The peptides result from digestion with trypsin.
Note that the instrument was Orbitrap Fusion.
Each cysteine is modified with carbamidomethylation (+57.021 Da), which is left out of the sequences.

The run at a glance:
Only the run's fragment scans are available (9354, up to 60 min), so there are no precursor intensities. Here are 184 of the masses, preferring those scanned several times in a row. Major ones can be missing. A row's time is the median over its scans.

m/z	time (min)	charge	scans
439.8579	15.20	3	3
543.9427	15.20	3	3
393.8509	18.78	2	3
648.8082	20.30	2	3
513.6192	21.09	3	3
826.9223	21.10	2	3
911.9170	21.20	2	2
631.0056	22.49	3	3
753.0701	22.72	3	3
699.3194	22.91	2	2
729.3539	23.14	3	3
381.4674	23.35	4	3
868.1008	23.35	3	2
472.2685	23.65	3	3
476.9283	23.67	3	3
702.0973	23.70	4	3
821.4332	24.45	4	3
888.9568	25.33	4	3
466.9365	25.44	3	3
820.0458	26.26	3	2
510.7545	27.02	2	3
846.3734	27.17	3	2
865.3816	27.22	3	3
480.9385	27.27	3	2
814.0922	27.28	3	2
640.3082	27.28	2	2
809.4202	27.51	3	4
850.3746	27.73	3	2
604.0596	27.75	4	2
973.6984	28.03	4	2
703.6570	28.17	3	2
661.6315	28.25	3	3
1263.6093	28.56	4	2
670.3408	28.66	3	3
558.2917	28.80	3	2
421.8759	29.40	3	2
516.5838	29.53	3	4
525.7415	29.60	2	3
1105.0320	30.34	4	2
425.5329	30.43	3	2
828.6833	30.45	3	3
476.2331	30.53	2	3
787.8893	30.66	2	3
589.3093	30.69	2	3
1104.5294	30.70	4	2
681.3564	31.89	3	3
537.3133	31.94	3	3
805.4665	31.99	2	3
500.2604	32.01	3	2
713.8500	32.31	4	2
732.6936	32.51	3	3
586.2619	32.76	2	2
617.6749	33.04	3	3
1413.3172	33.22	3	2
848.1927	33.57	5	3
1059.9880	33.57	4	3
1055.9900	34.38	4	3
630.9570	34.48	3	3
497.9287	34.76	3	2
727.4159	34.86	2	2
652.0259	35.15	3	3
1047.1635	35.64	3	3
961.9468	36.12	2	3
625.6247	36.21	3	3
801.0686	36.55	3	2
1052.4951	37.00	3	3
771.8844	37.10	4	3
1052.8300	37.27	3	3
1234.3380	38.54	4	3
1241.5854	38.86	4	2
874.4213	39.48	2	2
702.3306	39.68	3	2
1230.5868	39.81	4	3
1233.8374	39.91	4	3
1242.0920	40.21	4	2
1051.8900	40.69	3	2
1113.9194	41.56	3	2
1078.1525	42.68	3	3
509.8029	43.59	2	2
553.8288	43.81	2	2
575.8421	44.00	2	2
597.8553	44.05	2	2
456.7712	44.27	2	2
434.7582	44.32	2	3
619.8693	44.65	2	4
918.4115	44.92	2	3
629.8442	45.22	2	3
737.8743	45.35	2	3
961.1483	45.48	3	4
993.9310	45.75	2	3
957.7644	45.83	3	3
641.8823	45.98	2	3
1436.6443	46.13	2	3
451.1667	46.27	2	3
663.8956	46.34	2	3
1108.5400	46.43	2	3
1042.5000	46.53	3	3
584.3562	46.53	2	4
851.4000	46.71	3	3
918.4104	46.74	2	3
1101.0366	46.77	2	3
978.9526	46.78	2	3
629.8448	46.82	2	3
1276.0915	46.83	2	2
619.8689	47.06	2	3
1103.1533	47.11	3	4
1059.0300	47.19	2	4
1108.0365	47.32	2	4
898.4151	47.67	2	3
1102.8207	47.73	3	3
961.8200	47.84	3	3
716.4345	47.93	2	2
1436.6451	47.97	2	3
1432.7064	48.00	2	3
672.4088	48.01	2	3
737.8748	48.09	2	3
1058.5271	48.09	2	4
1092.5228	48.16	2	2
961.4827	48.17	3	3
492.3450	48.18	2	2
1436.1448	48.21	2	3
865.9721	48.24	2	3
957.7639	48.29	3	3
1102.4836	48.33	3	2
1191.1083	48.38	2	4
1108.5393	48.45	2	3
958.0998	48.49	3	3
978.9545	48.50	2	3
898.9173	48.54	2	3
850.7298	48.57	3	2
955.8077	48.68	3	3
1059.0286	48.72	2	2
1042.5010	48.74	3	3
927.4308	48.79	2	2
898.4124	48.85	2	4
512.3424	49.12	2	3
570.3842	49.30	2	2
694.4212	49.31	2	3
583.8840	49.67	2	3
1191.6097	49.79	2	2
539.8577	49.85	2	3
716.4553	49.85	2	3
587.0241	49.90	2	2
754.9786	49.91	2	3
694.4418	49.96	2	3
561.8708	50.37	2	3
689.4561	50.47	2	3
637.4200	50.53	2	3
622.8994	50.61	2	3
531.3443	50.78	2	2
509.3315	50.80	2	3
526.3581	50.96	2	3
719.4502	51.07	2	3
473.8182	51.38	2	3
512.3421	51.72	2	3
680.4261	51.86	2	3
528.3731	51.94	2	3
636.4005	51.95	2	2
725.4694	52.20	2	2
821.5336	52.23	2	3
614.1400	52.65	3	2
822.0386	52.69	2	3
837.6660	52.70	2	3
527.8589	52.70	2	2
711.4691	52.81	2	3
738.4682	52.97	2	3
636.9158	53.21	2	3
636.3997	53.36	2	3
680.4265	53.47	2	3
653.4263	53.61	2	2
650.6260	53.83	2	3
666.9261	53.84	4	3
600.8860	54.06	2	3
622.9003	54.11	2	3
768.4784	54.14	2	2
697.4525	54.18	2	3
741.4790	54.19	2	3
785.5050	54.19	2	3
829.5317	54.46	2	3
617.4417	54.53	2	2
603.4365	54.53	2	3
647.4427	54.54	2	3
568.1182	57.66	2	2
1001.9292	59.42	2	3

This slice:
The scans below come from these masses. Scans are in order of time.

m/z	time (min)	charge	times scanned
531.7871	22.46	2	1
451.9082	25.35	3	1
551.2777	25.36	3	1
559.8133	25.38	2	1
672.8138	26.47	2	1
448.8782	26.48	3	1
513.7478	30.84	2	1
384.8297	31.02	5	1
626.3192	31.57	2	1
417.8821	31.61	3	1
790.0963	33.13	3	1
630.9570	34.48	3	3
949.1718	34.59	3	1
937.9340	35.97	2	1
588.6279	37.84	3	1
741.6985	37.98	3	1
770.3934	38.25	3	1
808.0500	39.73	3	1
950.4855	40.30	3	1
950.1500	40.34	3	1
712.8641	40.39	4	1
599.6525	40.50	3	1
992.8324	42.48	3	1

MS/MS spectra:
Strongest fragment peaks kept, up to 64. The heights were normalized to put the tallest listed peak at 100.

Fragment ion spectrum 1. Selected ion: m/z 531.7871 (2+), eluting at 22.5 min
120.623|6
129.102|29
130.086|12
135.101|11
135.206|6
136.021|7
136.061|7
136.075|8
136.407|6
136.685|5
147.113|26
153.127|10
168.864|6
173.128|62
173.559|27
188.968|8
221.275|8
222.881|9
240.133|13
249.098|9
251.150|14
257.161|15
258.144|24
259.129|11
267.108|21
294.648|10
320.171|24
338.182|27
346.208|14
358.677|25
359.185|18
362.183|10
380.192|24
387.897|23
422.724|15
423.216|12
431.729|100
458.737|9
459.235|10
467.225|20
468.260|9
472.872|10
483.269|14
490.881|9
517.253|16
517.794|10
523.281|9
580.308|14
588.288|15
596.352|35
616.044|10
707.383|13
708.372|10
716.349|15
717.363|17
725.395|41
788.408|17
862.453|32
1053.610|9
Match: SLHELHAQK [near certain, 99%]
Explained peaks: y(1)-18 129.102, y(1)-17 130.086, y(1) 147.113, a(2) 173.128, internal HE-18 249.098, internal LH 251.150, y(2)-18 257.161, y(2)-17 258.144, internal HE 267.108, b(3)-18 320.171, b(3) 338.182, y(3) 346.208, b(6)^2+ 359.185, internal LHE-18 362.183, internal LHE 380.192, y(7)-18^2+ 422.724, y(7)-17^2+ 423.216, y(7)^2+ 431.729, b(8)^2+ 458.737, b(8)^2+ M+1 459.235, b(4) 467.225, y(4) 483.269, internal HELH 517.253, parent-17^2+ 523.281, b(5) 580.308, y(5) 596.352, y(6)-18 707.383, y(6)-17 708.372, b(6) 717.363, y(6) 725.395, b(7) 788.408, y(7) 862.453

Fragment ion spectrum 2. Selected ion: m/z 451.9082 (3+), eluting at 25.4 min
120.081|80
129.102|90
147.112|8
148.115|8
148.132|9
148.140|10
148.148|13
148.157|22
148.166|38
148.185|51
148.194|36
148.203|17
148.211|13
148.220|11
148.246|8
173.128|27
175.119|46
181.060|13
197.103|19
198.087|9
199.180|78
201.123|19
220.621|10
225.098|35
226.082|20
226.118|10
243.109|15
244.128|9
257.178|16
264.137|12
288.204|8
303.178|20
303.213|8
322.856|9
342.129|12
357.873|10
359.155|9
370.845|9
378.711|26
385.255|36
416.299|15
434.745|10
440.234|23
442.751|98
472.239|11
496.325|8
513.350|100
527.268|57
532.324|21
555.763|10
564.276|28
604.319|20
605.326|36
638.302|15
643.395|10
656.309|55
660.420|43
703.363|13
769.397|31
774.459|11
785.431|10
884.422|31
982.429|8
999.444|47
Match: LIKDDLESHQR [near certain, 99%]
Explained peaks: y(1) 175.119, a(2) 199.180, y(3)^2+ 220.621, y(4)^2+ 264.137, y(2) 303.178, internal KDD 359.155, y(3) 440.234, internal IKDD 472.239, y(4) 527.268, y(9)-17^2+ 555.763, y(9)^2+ 564.276, y(5)-18 638.302, y(5) 656.309, y(6) 769.397, y(7) 884.422, y(8)-17 982.429, y(8) 999.444

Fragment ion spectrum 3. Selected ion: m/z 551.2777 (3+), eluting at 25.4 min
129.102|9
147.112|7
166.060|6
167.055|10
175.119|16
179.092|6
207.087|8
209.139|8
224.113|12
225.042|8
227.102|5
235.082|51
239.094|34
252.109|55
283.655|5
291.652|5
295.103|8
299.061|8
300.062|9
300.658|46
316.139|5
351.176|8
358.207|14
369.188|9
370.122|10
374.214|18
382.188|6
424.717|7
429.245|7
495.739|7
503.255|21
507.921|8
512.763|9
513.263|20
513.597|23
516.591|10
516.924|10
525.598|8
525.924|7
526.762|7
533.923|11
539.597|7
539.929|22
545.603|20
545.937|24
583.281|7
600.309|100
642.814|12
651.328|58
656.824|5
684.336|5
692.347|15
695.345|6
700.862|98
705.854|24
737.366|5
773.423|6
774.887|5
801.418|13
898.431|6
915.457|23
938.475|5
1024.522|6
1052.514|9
Match: NHVFRFNHPEQAR [near certain, 99%]
Explained peaks: y(1) 175.119, a(2) 224.113, internal PE 227.102, b(2)-17 235.082, b(2) 252.109, y(5)-18^2+ 291.652, y(5)^2+ 300.658, b(3) 351.176, y(6)^2+ 369.188, y(3) 374.214, y(4) 503.255, y(12)^3+ 513.263, y(12)^3+ M+1 513.597, b(8)^2+ 526.762, parent-17^3+ 545.603, parent-17^3+ M+1 545.937, y(5)-17 583.281, y(5) 600.309, y(10)-17^2+ 642.814, y(10)^2+ 651.328, y(11)-17^2+ 692.347, y(11)^2+ 700.862, y(6) 737.366, a(6) 773.423, b(6) 801.418, b(7)-17 898.431, b(7) 915.457, a(8) 1024.522, b(8) 1052.514

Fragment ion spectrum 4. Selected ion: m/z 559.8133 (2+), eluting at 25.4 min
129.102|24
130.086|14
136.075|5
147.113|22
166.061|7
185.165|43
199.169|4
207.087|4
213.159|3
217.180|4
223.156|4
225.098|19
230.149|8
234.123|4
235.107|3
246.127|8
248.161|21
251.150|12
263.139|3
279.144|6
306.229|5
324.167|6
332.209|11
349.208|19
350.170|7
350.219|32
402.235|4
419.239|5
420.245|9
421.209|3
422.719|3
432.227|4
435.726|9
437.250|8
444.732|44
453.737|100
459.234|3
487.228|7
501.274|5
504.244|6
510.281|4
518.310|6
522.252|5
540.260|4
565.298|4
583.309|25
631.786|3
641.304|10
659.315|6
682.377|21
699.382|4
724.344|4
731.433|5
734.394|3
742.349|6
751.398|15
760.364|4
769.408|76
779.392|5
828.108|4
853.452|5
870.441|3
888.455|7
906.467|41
Match: VIHSVYATTK [near certain, 99%]
Explained peaks: y(1)-18 129.102, y(1)-17 130.086, imm(Y) 136.075, y(1) 147.113, a(2) 185.165, internal HS-18 207.087, b(2) 213.159, internal IH-28 223.156, internal HS 225.098, y(2)-18 230.149, internal YA 235.107, y(2) 248.161, internal IH 251.150, internal VY 263.139, internal HSV 324.167, b(3)-18 332.209, y(3) 349.208, internal SVY 350.170, b(3) 350.219, y(4)-18 402.235, b(4)-18 419.239, y(4) 420.245, internal SVYA 421.209, b(4) 437.250, y(8)-18^2+ 444.732, y(8)^2+ 453.737, internal HSVY 487.228, y(9)-18^2+ 501.274, y(9)^2+ 510.281, b(5)-18 518.310, y(5)-18 565.298, y(5) 583.309, y(6) 682.377, b(6) 699.382, y(7)-18 751.398, y(7) 769.408, b(8)-18 853.452, y(8)-18 888.455, y(8) 906.467

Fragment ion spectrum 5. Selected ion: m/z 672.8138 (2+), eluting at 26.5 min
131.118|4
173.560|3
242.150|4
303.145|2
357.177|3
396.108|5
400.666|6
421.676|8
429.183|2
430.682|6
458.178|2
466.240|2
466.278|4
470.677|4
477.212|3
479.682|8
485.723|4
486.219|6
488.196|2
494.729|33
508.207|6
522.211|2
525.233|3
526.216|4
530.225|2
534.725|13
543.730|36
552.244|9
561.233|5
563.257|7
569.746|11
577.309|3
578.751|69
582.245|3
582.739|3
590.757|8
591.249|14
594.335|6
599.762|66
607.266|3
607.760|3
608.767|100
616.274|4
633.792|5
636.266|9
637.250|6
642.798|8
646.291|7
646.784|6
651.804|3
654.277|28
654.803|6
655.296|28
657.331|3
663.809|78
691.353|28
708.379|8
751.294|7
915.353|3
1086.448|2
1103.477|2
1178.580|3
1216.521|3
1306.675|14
Match: unknown

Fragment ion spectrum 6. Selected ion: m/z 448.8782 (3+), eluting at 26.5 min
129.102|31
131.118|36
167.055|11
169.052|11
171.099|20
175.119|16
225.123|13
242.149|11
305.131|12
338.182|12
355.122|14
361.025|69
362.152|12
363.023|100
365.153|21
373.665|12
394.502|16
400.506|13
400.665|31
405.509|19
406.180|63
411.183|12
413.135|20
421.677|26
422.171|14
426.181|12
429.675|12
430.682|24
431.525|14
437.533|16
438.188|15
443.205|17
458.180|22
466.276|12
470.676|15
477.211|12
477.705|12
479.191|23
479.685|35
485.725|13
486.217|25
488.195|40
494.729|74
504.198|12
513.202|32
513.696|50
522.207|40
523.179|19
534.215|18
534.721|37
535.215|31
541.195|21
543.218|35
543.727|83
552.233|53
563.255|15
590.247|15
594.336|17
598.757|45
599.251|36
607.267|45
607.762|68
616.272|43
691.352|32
Match: LQDLENQYRK, carrying a calcium ion in place of two protons (+37.947 Da) at an undetermined site [very likely, 90%]
Explained peaks: y(1)-18 129.102, b(2)-17 225.123, b(2) 242.149, y(9)^3+ 411.183, y(6)-17^2+ 429.675, y(6)^2+ 438.188, parent-17^3+ 443.205, y(3) 466.276, y(7)-18^2+ 485.725, y(7)-17^2+ 486.217, y(7)^2+ 494.729, internal LE[Cation:Ca]NQ 523.179, y(8)-17^2+ 543.727, y(4) 594.336, y(9)-18^2+ 607.267, y(9)-17^2+ 607.762, y(9)^2+ 616.272, y(5)-17 691.352

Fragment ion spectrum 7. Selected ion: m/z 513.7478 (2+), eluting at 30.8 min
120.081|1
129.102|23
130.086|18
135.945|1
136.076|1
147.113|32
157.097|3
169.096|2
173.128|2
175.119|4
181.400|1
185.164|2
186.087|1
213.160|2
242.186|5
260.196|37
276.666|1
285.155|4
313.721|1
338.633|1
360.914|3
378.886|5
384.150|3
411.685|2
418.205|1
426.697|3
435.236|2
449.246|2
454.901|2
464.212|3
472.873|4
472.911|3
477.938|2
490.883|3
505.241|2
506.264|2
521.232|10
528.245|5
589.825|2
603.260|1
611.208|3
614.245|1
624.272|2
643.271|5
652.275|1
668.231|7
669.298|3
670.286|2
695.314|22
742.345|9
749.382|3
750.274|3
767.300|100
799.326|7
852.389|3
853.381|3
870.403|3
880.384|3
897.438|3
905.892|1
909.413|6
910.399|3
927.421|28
Match: VGQVDMDIK + a sodium ion in place of a proton (+21.982 Da) (site open) [very likely, 90%]
Explained peaks: a(2) 129.102, y(1)-17 130.086, y(1) 147.113, b(2) 157.097, internal GQ 186.087, y(2)-18 242.186, y(2) 260.196, b(3) 285.155, y(7)-18^2+ 426.697, y(8)^2+ 464.212, y(4) 506.264, b(5) 521.232, y(5) 643.271, b(6) 652.275, y(6) 742.345, b(7)-17 750.274, b(7) 767.300, y(7)-18 852.389, y(7) 870.403, b(8) 880.384, y(8)-18 909.413, y(8)-17 910.399, y(8) 927.421

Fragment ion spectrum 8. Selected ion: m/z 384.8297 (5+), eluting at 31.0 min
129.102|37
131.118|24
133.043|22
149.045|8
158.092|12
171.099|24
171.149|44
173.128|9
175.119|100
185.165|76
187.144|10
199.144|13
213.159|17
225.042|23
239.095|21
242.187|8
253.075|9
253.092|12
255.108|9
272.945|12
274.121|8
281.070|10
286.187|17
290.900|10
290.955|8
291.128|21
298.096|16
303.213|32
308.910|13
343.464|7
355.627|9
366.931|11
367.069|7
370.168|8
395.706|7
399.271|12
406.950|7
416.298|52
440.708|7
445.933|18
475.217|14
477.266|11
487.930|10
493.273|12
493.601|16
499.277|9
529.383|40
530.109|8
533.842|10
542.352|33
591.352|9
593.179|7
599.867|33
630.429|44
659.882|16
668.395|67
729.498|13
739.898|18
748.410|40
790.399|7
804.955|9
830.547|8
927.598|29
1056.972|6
Match: LVVLCHDRPTVTLLKR [near certain, 99%]
Explained peaks: imm(C(cam)) 133.043, y(1)-17 158.092, internal VV-28 171.149, y(1) 175.119, a(2) 185.165, internal VV 199.144, b(2) 213.159, internal LK 242.187, internal HD 253.092, internal LC 274.121, y(2)-17 286.187, internal CH 298.096, y(2) 303.213, y(3)-17 399.271, y(3) 416.298, y(11)^3+ 445.933, y(12)^3+ 499.277, y(4) 529.383, y(9)-17^2+ 533.842, y(9)^2+ 542.352, y(10)-17^2+ 591.352, y(10)^2+ 599.867, y(5) 630.429, y(11)-17^2+ 659.882, y(11)^2+ 668.395, y(6) 729.498, y(12)-17^2+ 739.898, y(12)^2+ 748.410, y(13)^2+ 804.955, y(7) 830.547, y(8) 927.598

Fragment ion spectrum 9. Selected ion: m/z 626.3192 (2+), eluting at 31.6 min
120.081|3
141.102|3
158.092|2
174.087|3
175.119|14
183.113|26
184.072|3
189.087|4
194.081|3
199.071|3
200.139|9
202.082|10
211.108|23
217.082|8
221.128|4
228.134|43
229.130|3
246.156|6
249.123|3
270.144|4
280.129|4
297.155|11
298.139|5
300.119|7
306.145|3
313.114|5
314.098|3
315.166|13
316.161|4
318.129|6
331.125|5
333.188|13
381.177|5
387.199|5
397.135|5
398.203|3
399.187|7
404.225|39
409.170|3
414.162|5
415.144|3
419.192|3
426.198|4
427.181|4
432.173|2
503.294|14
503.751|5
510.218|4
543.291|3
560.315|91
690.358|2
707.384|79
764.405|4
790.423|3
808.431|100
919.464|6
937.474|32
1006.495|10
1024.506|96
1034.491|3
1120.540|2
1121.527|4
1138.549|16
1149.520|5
Match: LNSETFGVASAR [near certain, 99%]
Explained peaks: imm(F) 120.081, y(1)-17 158.092, internal NS-28 174.087, y(1) 175.119, internal NS-18 184.072, internal SE-28 189.087, internal SE-18 199.071, a(2) 200.139, internal NS 202.082, b(2)-17 211.108, internal SE 217.082, internal TF-28 221.128, b(2) 228.134, y(2)-17 229.130, y(2) 246.156, internal TF 249.123, b(3)-18 297.155, b(3)-17 298.139, internal SET-18 300.119, internal TFG 306.145, internal NSE-18 313.114, b(3) 315.166, y(3)-17 316.161, internal SET 318.129, internal NSE 331.125, y(3) 333.188, y(4)-17 387.199, y(4) 404.225, b(4)-18 426.198, b(4)-17 427.181, internal NSET 432.173, y(5) 503.294, y(10)-18^2+ 503.751, y(6)-17 543.291, y(6) 560.315, y(7)-17 690.358, y(7) 707.384, y(8)-18 790.423, y(8) 808.431, y(9) 937.474, y(10) 1024.506, y(11)-18 1120.540, y(11)-17 1121.527, y(11) 1138.549

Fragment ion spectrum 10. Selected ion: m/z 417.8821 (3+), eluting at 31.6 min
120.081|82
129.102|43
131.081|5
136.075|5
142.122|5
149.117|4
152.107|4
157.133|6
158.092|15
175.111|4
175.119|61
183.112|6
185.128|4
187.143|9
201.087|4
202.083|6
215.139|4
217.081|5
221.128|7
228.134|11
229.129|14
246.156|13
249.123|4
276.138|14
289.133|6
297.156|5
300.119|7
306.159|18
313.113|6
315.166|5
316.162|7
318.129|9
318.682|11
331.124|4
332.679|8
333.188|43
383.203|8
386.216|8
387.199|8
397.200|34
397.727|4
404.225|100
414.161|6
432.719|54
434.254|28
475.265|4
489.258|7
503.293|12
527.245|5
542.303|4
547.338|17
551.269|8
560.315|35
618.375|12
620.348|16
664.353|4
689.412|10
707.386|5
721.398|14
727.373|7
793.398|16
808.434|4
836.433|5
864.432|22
The same neutral mass as scan 9, in a different charge state and at about the same time. The peaks in common include that scan's y(1), y(2), y(3), y(4), y(5), y(6), y(7) and y(8).
Match: LNSETFGVASAR [near certain, 99%]
Explained peaks: imm(F) 120.081, y(1)-17 158.092, y(1) 175.119, internal NS 202.083, internal SE 217.081, internal TF-28 221.128, b(2) 228.134, y(2)-17 229.129, y(2) 246.156, internal TF 249.123, b(3)-18 297.156, internal SET-18 300.119, internal NSE-18 313.113, b(3) 315.166, y(3)-17 316.162, internal SET 318.129, internal NSE 331.124, y(3) 333.188, y(4)-18 386.216, y(4)-17 387.199, y(4) 404.225, y(5) 503.293, b(5)-18 527.245, y(6)-18 542.303, y(6) 560.315, y(7) 707.386, y(8) 808.434

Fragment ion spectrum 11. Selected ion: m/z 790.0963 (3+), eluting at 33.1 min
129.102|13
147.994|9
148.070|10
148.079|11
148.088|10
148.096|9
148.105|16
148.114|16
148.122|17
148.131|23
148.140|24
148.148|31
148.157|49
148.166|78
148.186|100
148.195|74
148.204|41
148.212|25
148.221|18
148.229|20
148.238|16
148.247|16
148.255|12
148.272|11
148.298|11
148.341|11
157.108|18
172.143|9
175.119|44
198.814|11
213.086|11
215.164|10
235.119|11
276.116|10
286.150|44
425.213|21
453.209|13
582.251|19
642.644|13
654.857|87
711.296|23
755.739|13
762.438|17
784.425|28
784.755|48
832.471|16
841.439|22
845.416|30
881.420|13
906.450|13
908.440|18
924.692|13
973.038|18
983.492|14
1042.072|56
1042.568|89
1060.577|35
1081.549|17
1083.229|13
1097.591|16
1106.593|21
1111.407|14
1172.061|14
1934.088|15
Match: REPPPAALVEPIPRP[Oxidation]PPESFR [long shot, 10%] or REPPPAALVEPIPRPP[Oxidation]PESFR [long shot, 10%] or REPPPAALVEPIPRPPP[Oxidation]ESFR [long shot, 10%]
The fragments leave the site open.
Explained peaks, assuming the first: y(1)-18 157.108, y(1) 175.119, b(2) 286.150, y(11)^2+ 654.857, b(14)^2+ 762.438, parent-17^3+ 784.425, parent-17^3+ M+1 784.755, b(8) 832.471, y(7) 845.416, y(19)^2+ 1042.072, b(10)-18 1042.568, b(10) 1060.577, y(9)-17 1081.549, b(20)^2+ 1097.591, y(20)^2+ 1106.593

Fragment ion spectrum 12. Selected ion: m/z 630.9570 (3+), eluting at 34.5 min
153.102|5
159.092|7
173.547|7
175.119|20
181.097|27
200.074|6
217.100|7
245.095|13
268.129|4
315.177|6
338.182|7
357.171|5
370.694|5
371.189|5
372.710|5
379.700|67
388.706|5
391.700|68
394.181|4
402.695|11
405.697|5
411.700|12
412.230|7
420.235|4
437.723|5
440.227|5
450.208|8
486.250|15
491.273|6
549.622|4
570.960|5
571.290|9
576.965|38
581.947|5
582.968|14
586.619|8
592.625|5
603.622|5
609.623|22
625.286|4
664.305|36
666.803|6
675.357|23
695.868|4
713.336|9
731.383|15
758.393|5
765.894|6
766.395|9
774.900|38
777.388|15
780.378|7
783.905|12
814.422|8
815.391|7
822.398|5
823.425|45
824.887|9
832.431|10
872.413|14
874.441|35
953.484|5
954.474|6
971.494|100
Match: M[Oxidation]PSARPPS[Phospho]PPLSSWER [very likely, 95%]
Explained peaks: imm(W) 159.092, y(1) 175.119, b(2)-64 181.097, a(2) 217.100, b(2) 245.095, b(3)-64 268.129, internal SAR 315.177, b(8)-98^2+ 411.700, internal PSAR 412.230, y(7)^2+ 437.723, y(8)^2+ 486.250, internal PLSSW 571.290, y(15)^3+ 581.947, parent-64^3+ 609.623, parent-17^3+ 625.286, y(5) 664.305, y(11)^2+ 666.803, y(12)-98^2+ 695.868, y(13)-98^2+ 731.383, y(14)-98^2+ 774.900, y(6) 777.388, y(13)^2+ 780.378, b(8)-98 822.398, y(15)-98^2+ 823.425, y(15)^2+ 872.413, y(7) 874.441, y(8)-18 953.484, y(8)-17 954.474, y(8) 971.494

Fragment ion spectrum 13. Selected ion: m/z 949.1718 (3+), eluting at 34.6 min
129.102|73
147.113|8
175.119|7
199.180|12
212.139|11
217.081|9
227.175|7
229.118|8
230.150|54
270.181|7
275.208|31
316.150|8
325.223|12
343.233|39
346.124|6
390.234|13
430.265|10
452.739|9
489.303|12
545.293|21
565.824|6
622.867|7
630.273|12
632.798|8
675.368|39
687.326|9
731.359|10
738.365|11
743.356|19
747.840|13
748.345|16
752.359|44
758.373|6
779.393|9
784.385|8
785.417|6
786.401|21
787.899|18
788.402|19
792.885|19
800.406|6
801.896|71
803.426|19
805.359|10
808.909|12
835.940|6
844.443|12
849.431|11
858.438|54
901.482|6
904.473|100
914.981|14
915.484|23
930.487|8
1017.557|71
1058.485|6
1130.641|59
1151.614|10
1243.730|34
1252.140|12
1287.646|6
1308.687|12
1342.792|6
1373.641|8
Match: VLQCTTVIANVRECATLIESIMVPK [very likely, 85%]
Explained peaks: y(1)-18 129.102, y(1) 147.113, y(3)-18 325.223, y(3) 343.233, y(10)^2+ 565.824, y(7)-18 785.417, y(7)-17 786.401, y(7) 803.426, b(15)-18^2+ 849.431, b(15)^2+ 858.438, b(8) 915.484, y(16)^2+ 930.487, y(10) 1130.641, b(22)^2+ 1252.140, y(23)-17^2+ 1308.687

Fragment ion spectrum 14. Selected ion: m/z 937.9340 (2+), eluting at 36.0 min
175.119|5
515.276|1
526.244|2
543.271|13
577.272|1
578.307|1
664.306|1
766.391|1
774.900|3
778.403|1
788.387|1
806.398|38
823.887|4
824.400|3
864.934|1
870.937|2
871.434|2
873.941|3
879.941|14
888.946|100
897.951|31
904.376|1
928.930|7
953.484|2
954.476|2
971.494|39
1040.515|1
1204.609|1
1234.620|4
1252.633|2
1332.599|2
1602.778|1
Against scan 12, this peptide measures about 16.00 Da lighter. The peaks in common include scan 12's y(1), y(5) and y(8).
Match: MPSARPPS[Phospho]PPLSSWER [very likely, 90%]
Explained peaks: y(1) 175.119, a(5) 515.276, b(5)-17 526.244, b(5) 543.271, y(4) 577.272, y(5) 664.306, y(14)-98^2+ 774.900, b(8)-98 806.398, y(14)^2+ 823.887, parent-98^2+ 888.946, b(8) 904.376, parent-18^2+ 928.930, y(8)-18 953.484, y(8)-17 954.476, y(8) 971.494, y(9)-98 1040.515, y(11)-98 1234.620, y(11) 1332.599, b(15)-98 1602.778

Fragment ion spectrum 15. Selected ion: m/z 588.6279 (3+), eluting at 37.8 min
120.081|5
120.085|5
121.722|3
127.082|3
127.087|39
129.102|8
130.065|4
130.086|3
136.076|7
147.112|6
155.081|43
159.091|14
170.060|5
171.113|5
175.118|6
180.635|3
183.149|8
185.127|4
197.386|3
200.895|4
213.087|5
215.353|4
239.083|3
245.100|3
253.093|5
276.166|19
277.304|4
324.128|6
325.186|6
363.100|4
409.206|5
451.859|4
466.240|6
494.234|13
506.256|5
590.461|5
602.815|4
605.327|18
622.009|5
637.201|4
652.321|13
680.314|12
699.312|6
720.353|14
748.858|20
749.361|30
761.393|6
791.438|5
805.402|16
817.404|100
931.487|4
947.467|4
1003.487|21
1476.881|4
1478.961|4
Match: GPLGLADHWPDVTETR [near certain, 99%]
Explained peaks: a(2) 127.087, b(2) 155.081, imm(W) 159.091, internal LG 171.113, y(1) 175.118, internal LA 185.127, internal PD 213.087, internal DH 253.093, y(2) 276.166, internal ADH 324.128, b(4) 325.186, y(7)^2+ 409.206, y(4) 506.256, y(5) 605.327, y(6) 720.353, y(13)^2+ 748.858, y(13)^2+ M+1 749.361, b(8) 761.393, y(14)^2+ 805.402, y(7) 817.404, b(9) 947.467, y(8) 1003.487

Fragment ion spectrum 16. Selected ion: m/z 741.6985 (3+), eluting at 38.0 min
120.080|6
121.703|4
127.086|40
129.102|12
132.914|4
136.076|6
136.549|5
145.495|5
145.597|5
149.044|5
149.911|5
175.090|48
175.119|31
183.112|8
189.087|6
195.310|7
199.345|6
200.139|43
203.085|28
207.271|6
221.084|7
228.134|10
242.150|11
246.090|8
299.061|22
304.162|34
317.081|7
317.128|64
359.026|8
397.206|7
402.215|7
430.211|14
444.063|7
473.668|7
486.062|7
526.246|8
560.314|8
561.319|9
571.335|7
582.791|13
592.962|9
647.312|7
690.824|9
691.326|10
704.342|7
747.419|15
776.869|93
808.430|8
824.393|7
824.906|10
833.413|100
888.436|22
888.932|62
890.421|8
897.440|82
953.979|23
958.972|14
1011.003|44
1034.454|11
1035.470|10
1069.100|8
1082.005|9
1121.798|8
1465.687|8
Match: AMNIQLATSEISNFRNEER [near certain, 99%]
Explained peaks: imm(F) 120.080, a(2) 175.090, y(1) 175.119, internal TS 189.087, internal NI-28 200.139, b(2) 203.085, internal NI 228.134, internal IQ 242.150, internal MN 246.090, y(2) 304.162, b(3) 317.128, a(4) 402.215, b(4) 430.211, y(8)^2+ 526.246, y(9)^2+ 582.791, y(10)^2+ 647.312, y(11)^2+ 690.824, y(11)^2+ M+1 691.326, y(13)^2+ 776.869, y(14)-17^2+ 824.906, y(14)^2+ 833.413, y(15)-18^2+ 888.436, y(15)-17^2+ 888.932, y(15)^2+ 897.440, y(16)^2+ 953.979, y(17)^2+ 1011.003, y(8)-17 1034.454

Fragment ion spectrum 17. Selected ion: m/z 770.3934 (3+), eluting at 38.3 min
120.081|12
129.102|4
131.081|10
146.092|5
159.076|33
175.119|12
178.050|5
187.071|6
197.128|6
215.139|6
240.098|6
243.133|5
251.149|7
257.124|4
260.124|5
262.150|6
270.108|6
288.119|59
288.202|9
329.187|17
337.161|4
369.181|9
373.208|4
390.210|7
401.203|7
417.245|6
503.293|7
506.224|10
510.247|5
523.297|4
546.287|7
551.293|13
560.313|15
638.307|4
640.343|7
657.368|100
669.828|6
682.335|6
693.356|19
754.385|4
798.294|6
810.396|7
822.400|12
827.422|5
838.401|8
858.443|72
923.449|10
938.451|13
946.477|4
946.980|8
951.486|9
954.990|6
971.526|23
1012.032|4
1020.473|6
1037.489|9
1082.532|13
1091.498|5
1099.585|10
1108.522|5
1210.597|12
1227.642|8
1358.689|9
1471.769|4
Match: TGEITAQHLMQQLSNPGLQSR [near certain, 99%]
Explained peaks: a(2) 131.081, b(2) 159.076, y(1) 175.119, internal GE 187.071, internal IT-18 197.128, internal IT 215.139, internal EI 243.133, internal HL 251.149, internal QQ 257.124, a(3) 260.124, y(2) 262.150, b(3)-18 270.108, b(3) 288.119, y(6)^2+ 329.187, internal AQH 337.161, a(4) 373.208, y(3) 390.210, b(4) 401.203, y(4) 503.293, internal QHLM 510.247, y(5) 560.313, y(6)-17 640.343, y(6) 657.368, b(12)^2+ 669.828, y(7)-17 754.385, b(8) 838.401, y(8) 858.443, y(17)-17^2+ 946.477, y(17)-17^2+ M+1 946.980, b(9) 951.486, y(17)^2+ 954.990, y(9) 971.526, b(10) 1082.532, y(10) 1099.585, b(11) 1210.597, y(11) 1227.642, y(12) 1358.689, y(13) 1471.769

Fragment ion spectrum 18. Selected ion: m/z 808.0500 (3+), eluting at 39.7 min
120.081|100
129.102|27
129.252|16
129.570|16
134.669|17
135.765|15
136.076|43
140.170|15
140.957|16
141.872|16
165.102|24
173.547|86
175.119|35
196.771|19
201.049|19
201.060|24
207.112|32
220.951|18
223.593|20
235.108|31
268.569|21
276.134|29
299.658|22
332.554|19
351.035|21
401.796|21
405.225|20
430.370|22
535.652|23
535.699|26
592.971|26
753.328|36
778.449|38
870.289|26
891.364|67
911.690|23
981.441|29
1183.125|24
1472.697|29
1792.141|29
Match: unassigned

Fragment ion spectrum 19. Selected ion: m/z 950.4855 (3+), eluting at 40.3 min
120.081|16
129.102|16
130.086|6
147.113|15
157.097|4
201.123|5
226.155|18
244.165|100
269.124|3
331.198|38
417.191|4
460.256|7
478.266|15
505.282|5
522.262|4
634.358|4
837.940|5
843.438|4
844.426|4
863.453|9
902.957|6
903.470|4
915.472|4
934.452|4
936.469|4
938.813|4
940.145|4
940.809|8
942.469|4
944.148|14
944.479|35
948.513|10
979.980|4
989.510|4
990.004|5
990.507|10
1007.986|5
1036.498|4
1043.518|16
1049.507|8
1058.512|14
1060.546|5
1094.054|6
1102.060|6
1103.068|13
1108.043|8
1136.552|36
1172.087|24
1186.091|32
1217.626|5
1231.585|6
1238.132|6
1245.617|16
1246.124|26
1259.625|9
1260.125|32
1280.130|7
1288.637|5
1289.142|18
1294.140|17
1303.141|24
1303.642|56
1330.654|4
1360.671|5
Match: MEREALLAEMGVAVREDGGTVGVFSPK selected as M+1 [near certain, 99%]
Explained peaks: imm(F) 120.081, y(1)-18 129.102, y(1)-17 130.086, y(1) 147.113, y(3)-18^2+ 157.097, internal TV 201.123, y(2)-18 226.155, y(2) 244.165, y(3) 331.198, b(3) 417.191, y(4)-18 460.256, y(4) 478.266, b(9)^2+ 522.262, y(6) 634.358, y(17)^2+ 837.940, b(7) 843.438, y(25)^3+ 863.453, y(18)^2+ 903.470, parent-18^3+ 944.148, parent-17^3+ 944.479, y(10) 948.513, b(19)^2+ 1007.986, b(9) 1043.518, b(20)-18^2+ 1049.507, b(20)^2+ 1058.512, b(21)^2+ 1108.043, b(22)^2+ 1136.552, b(23)^2+ 1186.091, b(11) 1231.585, b(24)^2+ 1259.625, b(24)^2+ M+1 1260.125, b(25)-18^2+ 1294.140, b(25)^2+ 1303.141, b(25)^2+ M+1 1303.642, b(12) 1330.654

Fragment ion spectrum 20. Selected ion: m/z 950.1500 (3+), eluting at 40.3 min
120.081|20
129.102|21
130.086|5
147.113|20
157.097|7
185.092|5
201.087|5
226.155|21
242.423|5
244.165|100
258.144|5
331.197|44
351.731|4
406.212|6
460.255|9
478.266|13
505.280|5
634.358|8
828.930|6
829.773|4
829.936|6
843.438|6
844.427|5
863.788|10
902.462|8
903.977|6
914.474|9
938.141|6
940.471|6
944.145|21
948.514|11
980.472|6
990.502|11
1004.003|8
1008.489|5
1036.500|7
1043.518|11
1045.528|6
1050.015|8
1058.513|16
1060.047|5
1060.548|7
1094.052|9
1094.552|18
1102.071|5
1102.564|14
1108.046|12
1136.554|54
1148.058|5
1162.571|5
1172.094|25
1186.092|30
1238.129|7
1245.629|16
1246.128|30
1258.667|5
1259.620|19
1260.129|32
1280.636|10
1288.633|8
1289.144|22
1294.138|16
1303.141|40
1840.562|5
Match: MEREALLAEMGVAVREDGGTVGVFSPK [near certain, 99%]
Explained peaks: imm(F) 120.081, y(1)-18 129.102, y(1)-17 130.086, y(1) 147.113, y(3)-18^2+ 157.097, internal SP 185.092, internal EA 201.087, y(2)-18 226.155, y(2) 244.165, internal GTV 258.144, y(3) 331.197, y(4)-18 460.255, y(4) 478.266, y(6) 634.358, b(15)^2+ 828.930, b(7) 843.438, b(8) 914.474, parent-18^3+ 944.145, y(10) 948.514, b(9) 1043.518, y(11)-18 1045.528, b(20)^2+ 1058.513, y(21)^2+ 1060.047, y(21)^2+ M+1 1060.548, b(21)^2+ 1108.046, b(22)^2+ 1136.554, b(23)^2+ 1186.092, b(24)^2+ 1259.620, b(24)^2+ M+1 1260.129, b(25)-18^2+ 1294.138, b(25)^2+ 1303.141

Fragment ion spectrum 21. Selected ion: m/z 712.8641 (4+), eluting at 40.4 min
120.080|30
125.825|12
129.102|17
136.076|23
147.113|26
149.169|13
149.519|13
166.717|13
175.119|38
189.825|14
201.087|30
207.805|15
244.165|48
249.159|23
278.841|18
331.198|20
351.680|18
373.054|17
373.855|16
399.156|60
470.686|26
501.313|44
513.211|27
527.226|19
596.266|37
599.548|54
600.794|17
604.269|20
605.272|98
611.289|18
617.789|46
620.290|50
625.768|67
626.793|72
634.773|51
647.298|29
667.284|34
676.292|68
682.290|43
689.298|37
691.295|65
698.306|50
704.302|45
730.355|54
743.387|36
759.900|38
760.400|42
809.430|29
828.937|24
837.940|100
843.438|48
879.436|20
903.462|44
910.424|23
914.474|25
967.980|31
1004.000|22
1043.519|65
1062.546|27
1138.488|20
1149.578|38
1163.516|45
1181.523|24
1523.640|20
Same neutral mass as scan 20, in a different charge state and at about the same time. Shared peaks include scan 20's b(7), b(8), b(9), b(15)^2+, y(1), y(2) and y(3).
Match: MEREALLAEMGVAVREDGGTVGVFSPK [very likely, 90%]
Explained peaks: imm(F) 120.080, y(1)-18 129.102, y(1) 147.113, y(2) 244.165, y(3) 331.198, b(6) 730.355, y(15)^2+ 759.900, y(15)^2+ M+1 760.400, y(16)^2+ 809.430, b(15)^2+ 828.937, y(17)^2+ 837.940, b(7) 843.438, y(18)^2+ 903.462, b(8) 914.474, y(19)^2+ 967.980, b(9) 1043.519

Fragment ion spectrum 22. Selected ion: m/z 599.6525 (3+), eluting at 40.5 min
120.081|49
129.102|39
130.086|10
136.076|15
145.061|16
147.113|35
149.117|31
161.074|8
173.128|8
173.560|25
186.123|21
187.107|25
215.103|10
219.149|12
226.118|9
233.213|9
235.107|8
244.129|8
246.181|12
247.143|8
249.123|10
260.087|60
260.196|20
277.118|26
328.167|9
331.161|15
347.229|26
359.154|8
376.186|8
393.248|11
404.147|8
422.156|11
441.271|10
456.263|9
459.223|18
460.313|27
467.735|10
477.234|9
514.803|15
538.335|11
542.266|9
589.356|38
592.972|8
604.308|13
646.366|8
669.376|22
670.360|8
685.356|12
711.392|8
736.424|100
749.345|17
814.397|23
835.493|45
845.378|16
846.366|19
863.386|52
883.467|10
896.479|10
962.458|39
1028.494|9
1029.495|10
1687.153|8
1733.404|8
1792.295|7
Match: SGDVFDKNVVFEISIK [near certain, 98%]
Explained peaks: imm(F) 120.081, y(1)-18 129.102, y(1)-17 130.086, b(2) 145.061, y(1) 147.113, internal DV-28 187.107, internal DV 215.103, internal VF-28 219.149, internal DK 244.129, internal VF 247.143, internal FE-28 249.123, b(3) 260.087, y(2) 260.196, internal FE 277.118, a(4) 331.161, y(3) 347.229, b(4) 359.154, internal VFE 376.186, y(4) 460.313, internal FEIS 477.234, y(5) 589.356, y(11)^2+ 646.366, y(12)-17^2+ 711.392, y(6) 736.424, b(7) 749.345, y(7) 835.493, b(8)-18 845.378, b(8)-17 846.366, b(8) 863.386, b(9) 962.458

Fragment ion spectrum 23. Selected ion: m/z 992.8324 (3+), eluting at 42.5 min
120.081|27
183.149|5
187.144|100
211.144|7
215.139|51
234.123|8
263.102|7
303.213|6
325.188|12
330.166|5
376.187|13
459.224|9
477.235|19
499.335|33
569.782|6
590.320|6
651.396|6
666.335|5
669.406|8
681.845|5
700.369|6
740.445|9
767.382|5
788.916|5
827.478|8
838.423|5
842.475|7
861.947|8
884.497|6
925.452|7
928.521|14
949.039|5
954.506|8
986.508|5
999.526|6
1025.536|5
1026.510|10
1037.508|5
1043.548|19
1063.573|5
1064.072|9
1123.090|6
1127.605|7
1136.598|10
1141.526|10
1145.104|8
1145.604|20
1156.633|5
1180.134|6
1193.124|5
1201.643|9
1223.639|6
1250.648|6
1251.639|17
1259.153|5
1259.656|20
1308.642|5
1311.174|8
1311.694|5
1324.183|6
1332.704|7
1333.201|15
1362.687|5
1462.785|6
Match: TLFDLYNDRLPINFLDTSATS[Phospho]PVRK [near certain, 98%]
Explained peaks: imm(F) 120.081, internal LP-28 183.149, a(2) 187.144, internal LP 211.144, b(2) 215.139, internal FD 263.102, y(2) 303.213, internal PIN 325.188, internal LDT 330.166, internal LFD 376.187, b(4)-18 459.224, b(4) 477.235, y(4) 499.335, b(9)^2+ 569.782, b(5) 590.320, y(5) 666.335, y(6)-98 669.406, internal PINFLD 700.369, y(7)-98 740.445, y(6) 767.382, y(8)-98 827.478, y(7) 838.423, b(14)^2+ 861.947, y(8) 925.452, y(9)-98 928.521, y(17)-98^2+ 949.039, y(10)-98 1043.548, y(19)-98^2+ 1063.573, y(19)-98^2+ M+1 1064.072, y(10) 1141.526, y(20)-98^2+ 1145.104, y(20)-98^2+ M+1 1145.604, y(11)-98 1156.633, y(21)-98^2+ 1201.643, a(10) 1223.639, b(10) 1251.639, y(22)-98^2+ 1259.153, y(23)-98^2+ 1332.704, y(23)-98^2+ M+1 1333.201

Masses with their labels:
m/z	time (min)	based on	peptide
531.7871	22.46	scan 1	SLHELHAQK
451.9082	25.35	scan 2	LIKDDLESHQR
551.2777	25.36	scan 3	NHVFRFNHPEQAR
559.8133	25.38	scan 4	VIHSVYATTK
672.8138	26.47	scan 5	unknown
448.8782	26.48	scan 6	LQDLENQYRK with a calcium ion in place of two protons (+37.947 Da); the site is not settled
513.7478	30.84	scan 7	VGQVDMDIK plus a sodium ion in place of a proton (+21.982 Da), site not determined
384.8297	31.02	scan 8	LVVLCHDRPTVTLLKR
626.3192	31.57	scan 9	LNSETFGVASAR
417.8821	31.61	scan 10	LNSETFGVASAR
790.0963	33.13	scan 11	REPPPAALVEPIPRP[Oxidation]PPESFR (only a guess)
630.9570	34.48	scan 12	M[Oxidation]PSARPPS[Phospho]PPLSSWER
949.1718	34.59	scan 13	VLQCTTVIANVRECATLIESIMVPK
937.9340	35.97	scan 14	MPSARPPS[Phospho]PPLSSWER
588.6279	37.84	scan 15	GPLGLADHWPDVTETR
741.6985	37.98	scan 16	AMNIQLATSEISNFRNEER
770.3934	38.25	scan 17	TGEITAQHLMQQLSNPGLQSR
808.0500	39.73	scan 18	unknown
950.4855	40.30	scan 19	MEREALLAEMGVAVREDGGTVGVFSPK selected as M+1
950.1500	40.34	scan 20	MEREALLAEMGVAVREDGGTVGVFSPK
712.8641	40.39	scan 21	MEREALLAEMGVAVREDGGTVGVFSPK
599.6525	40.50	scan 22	SGDVFDKNVVFEISIK
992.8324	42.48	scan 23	TLFDLYNDRLPINFLDTSATS[Phospho]PVRK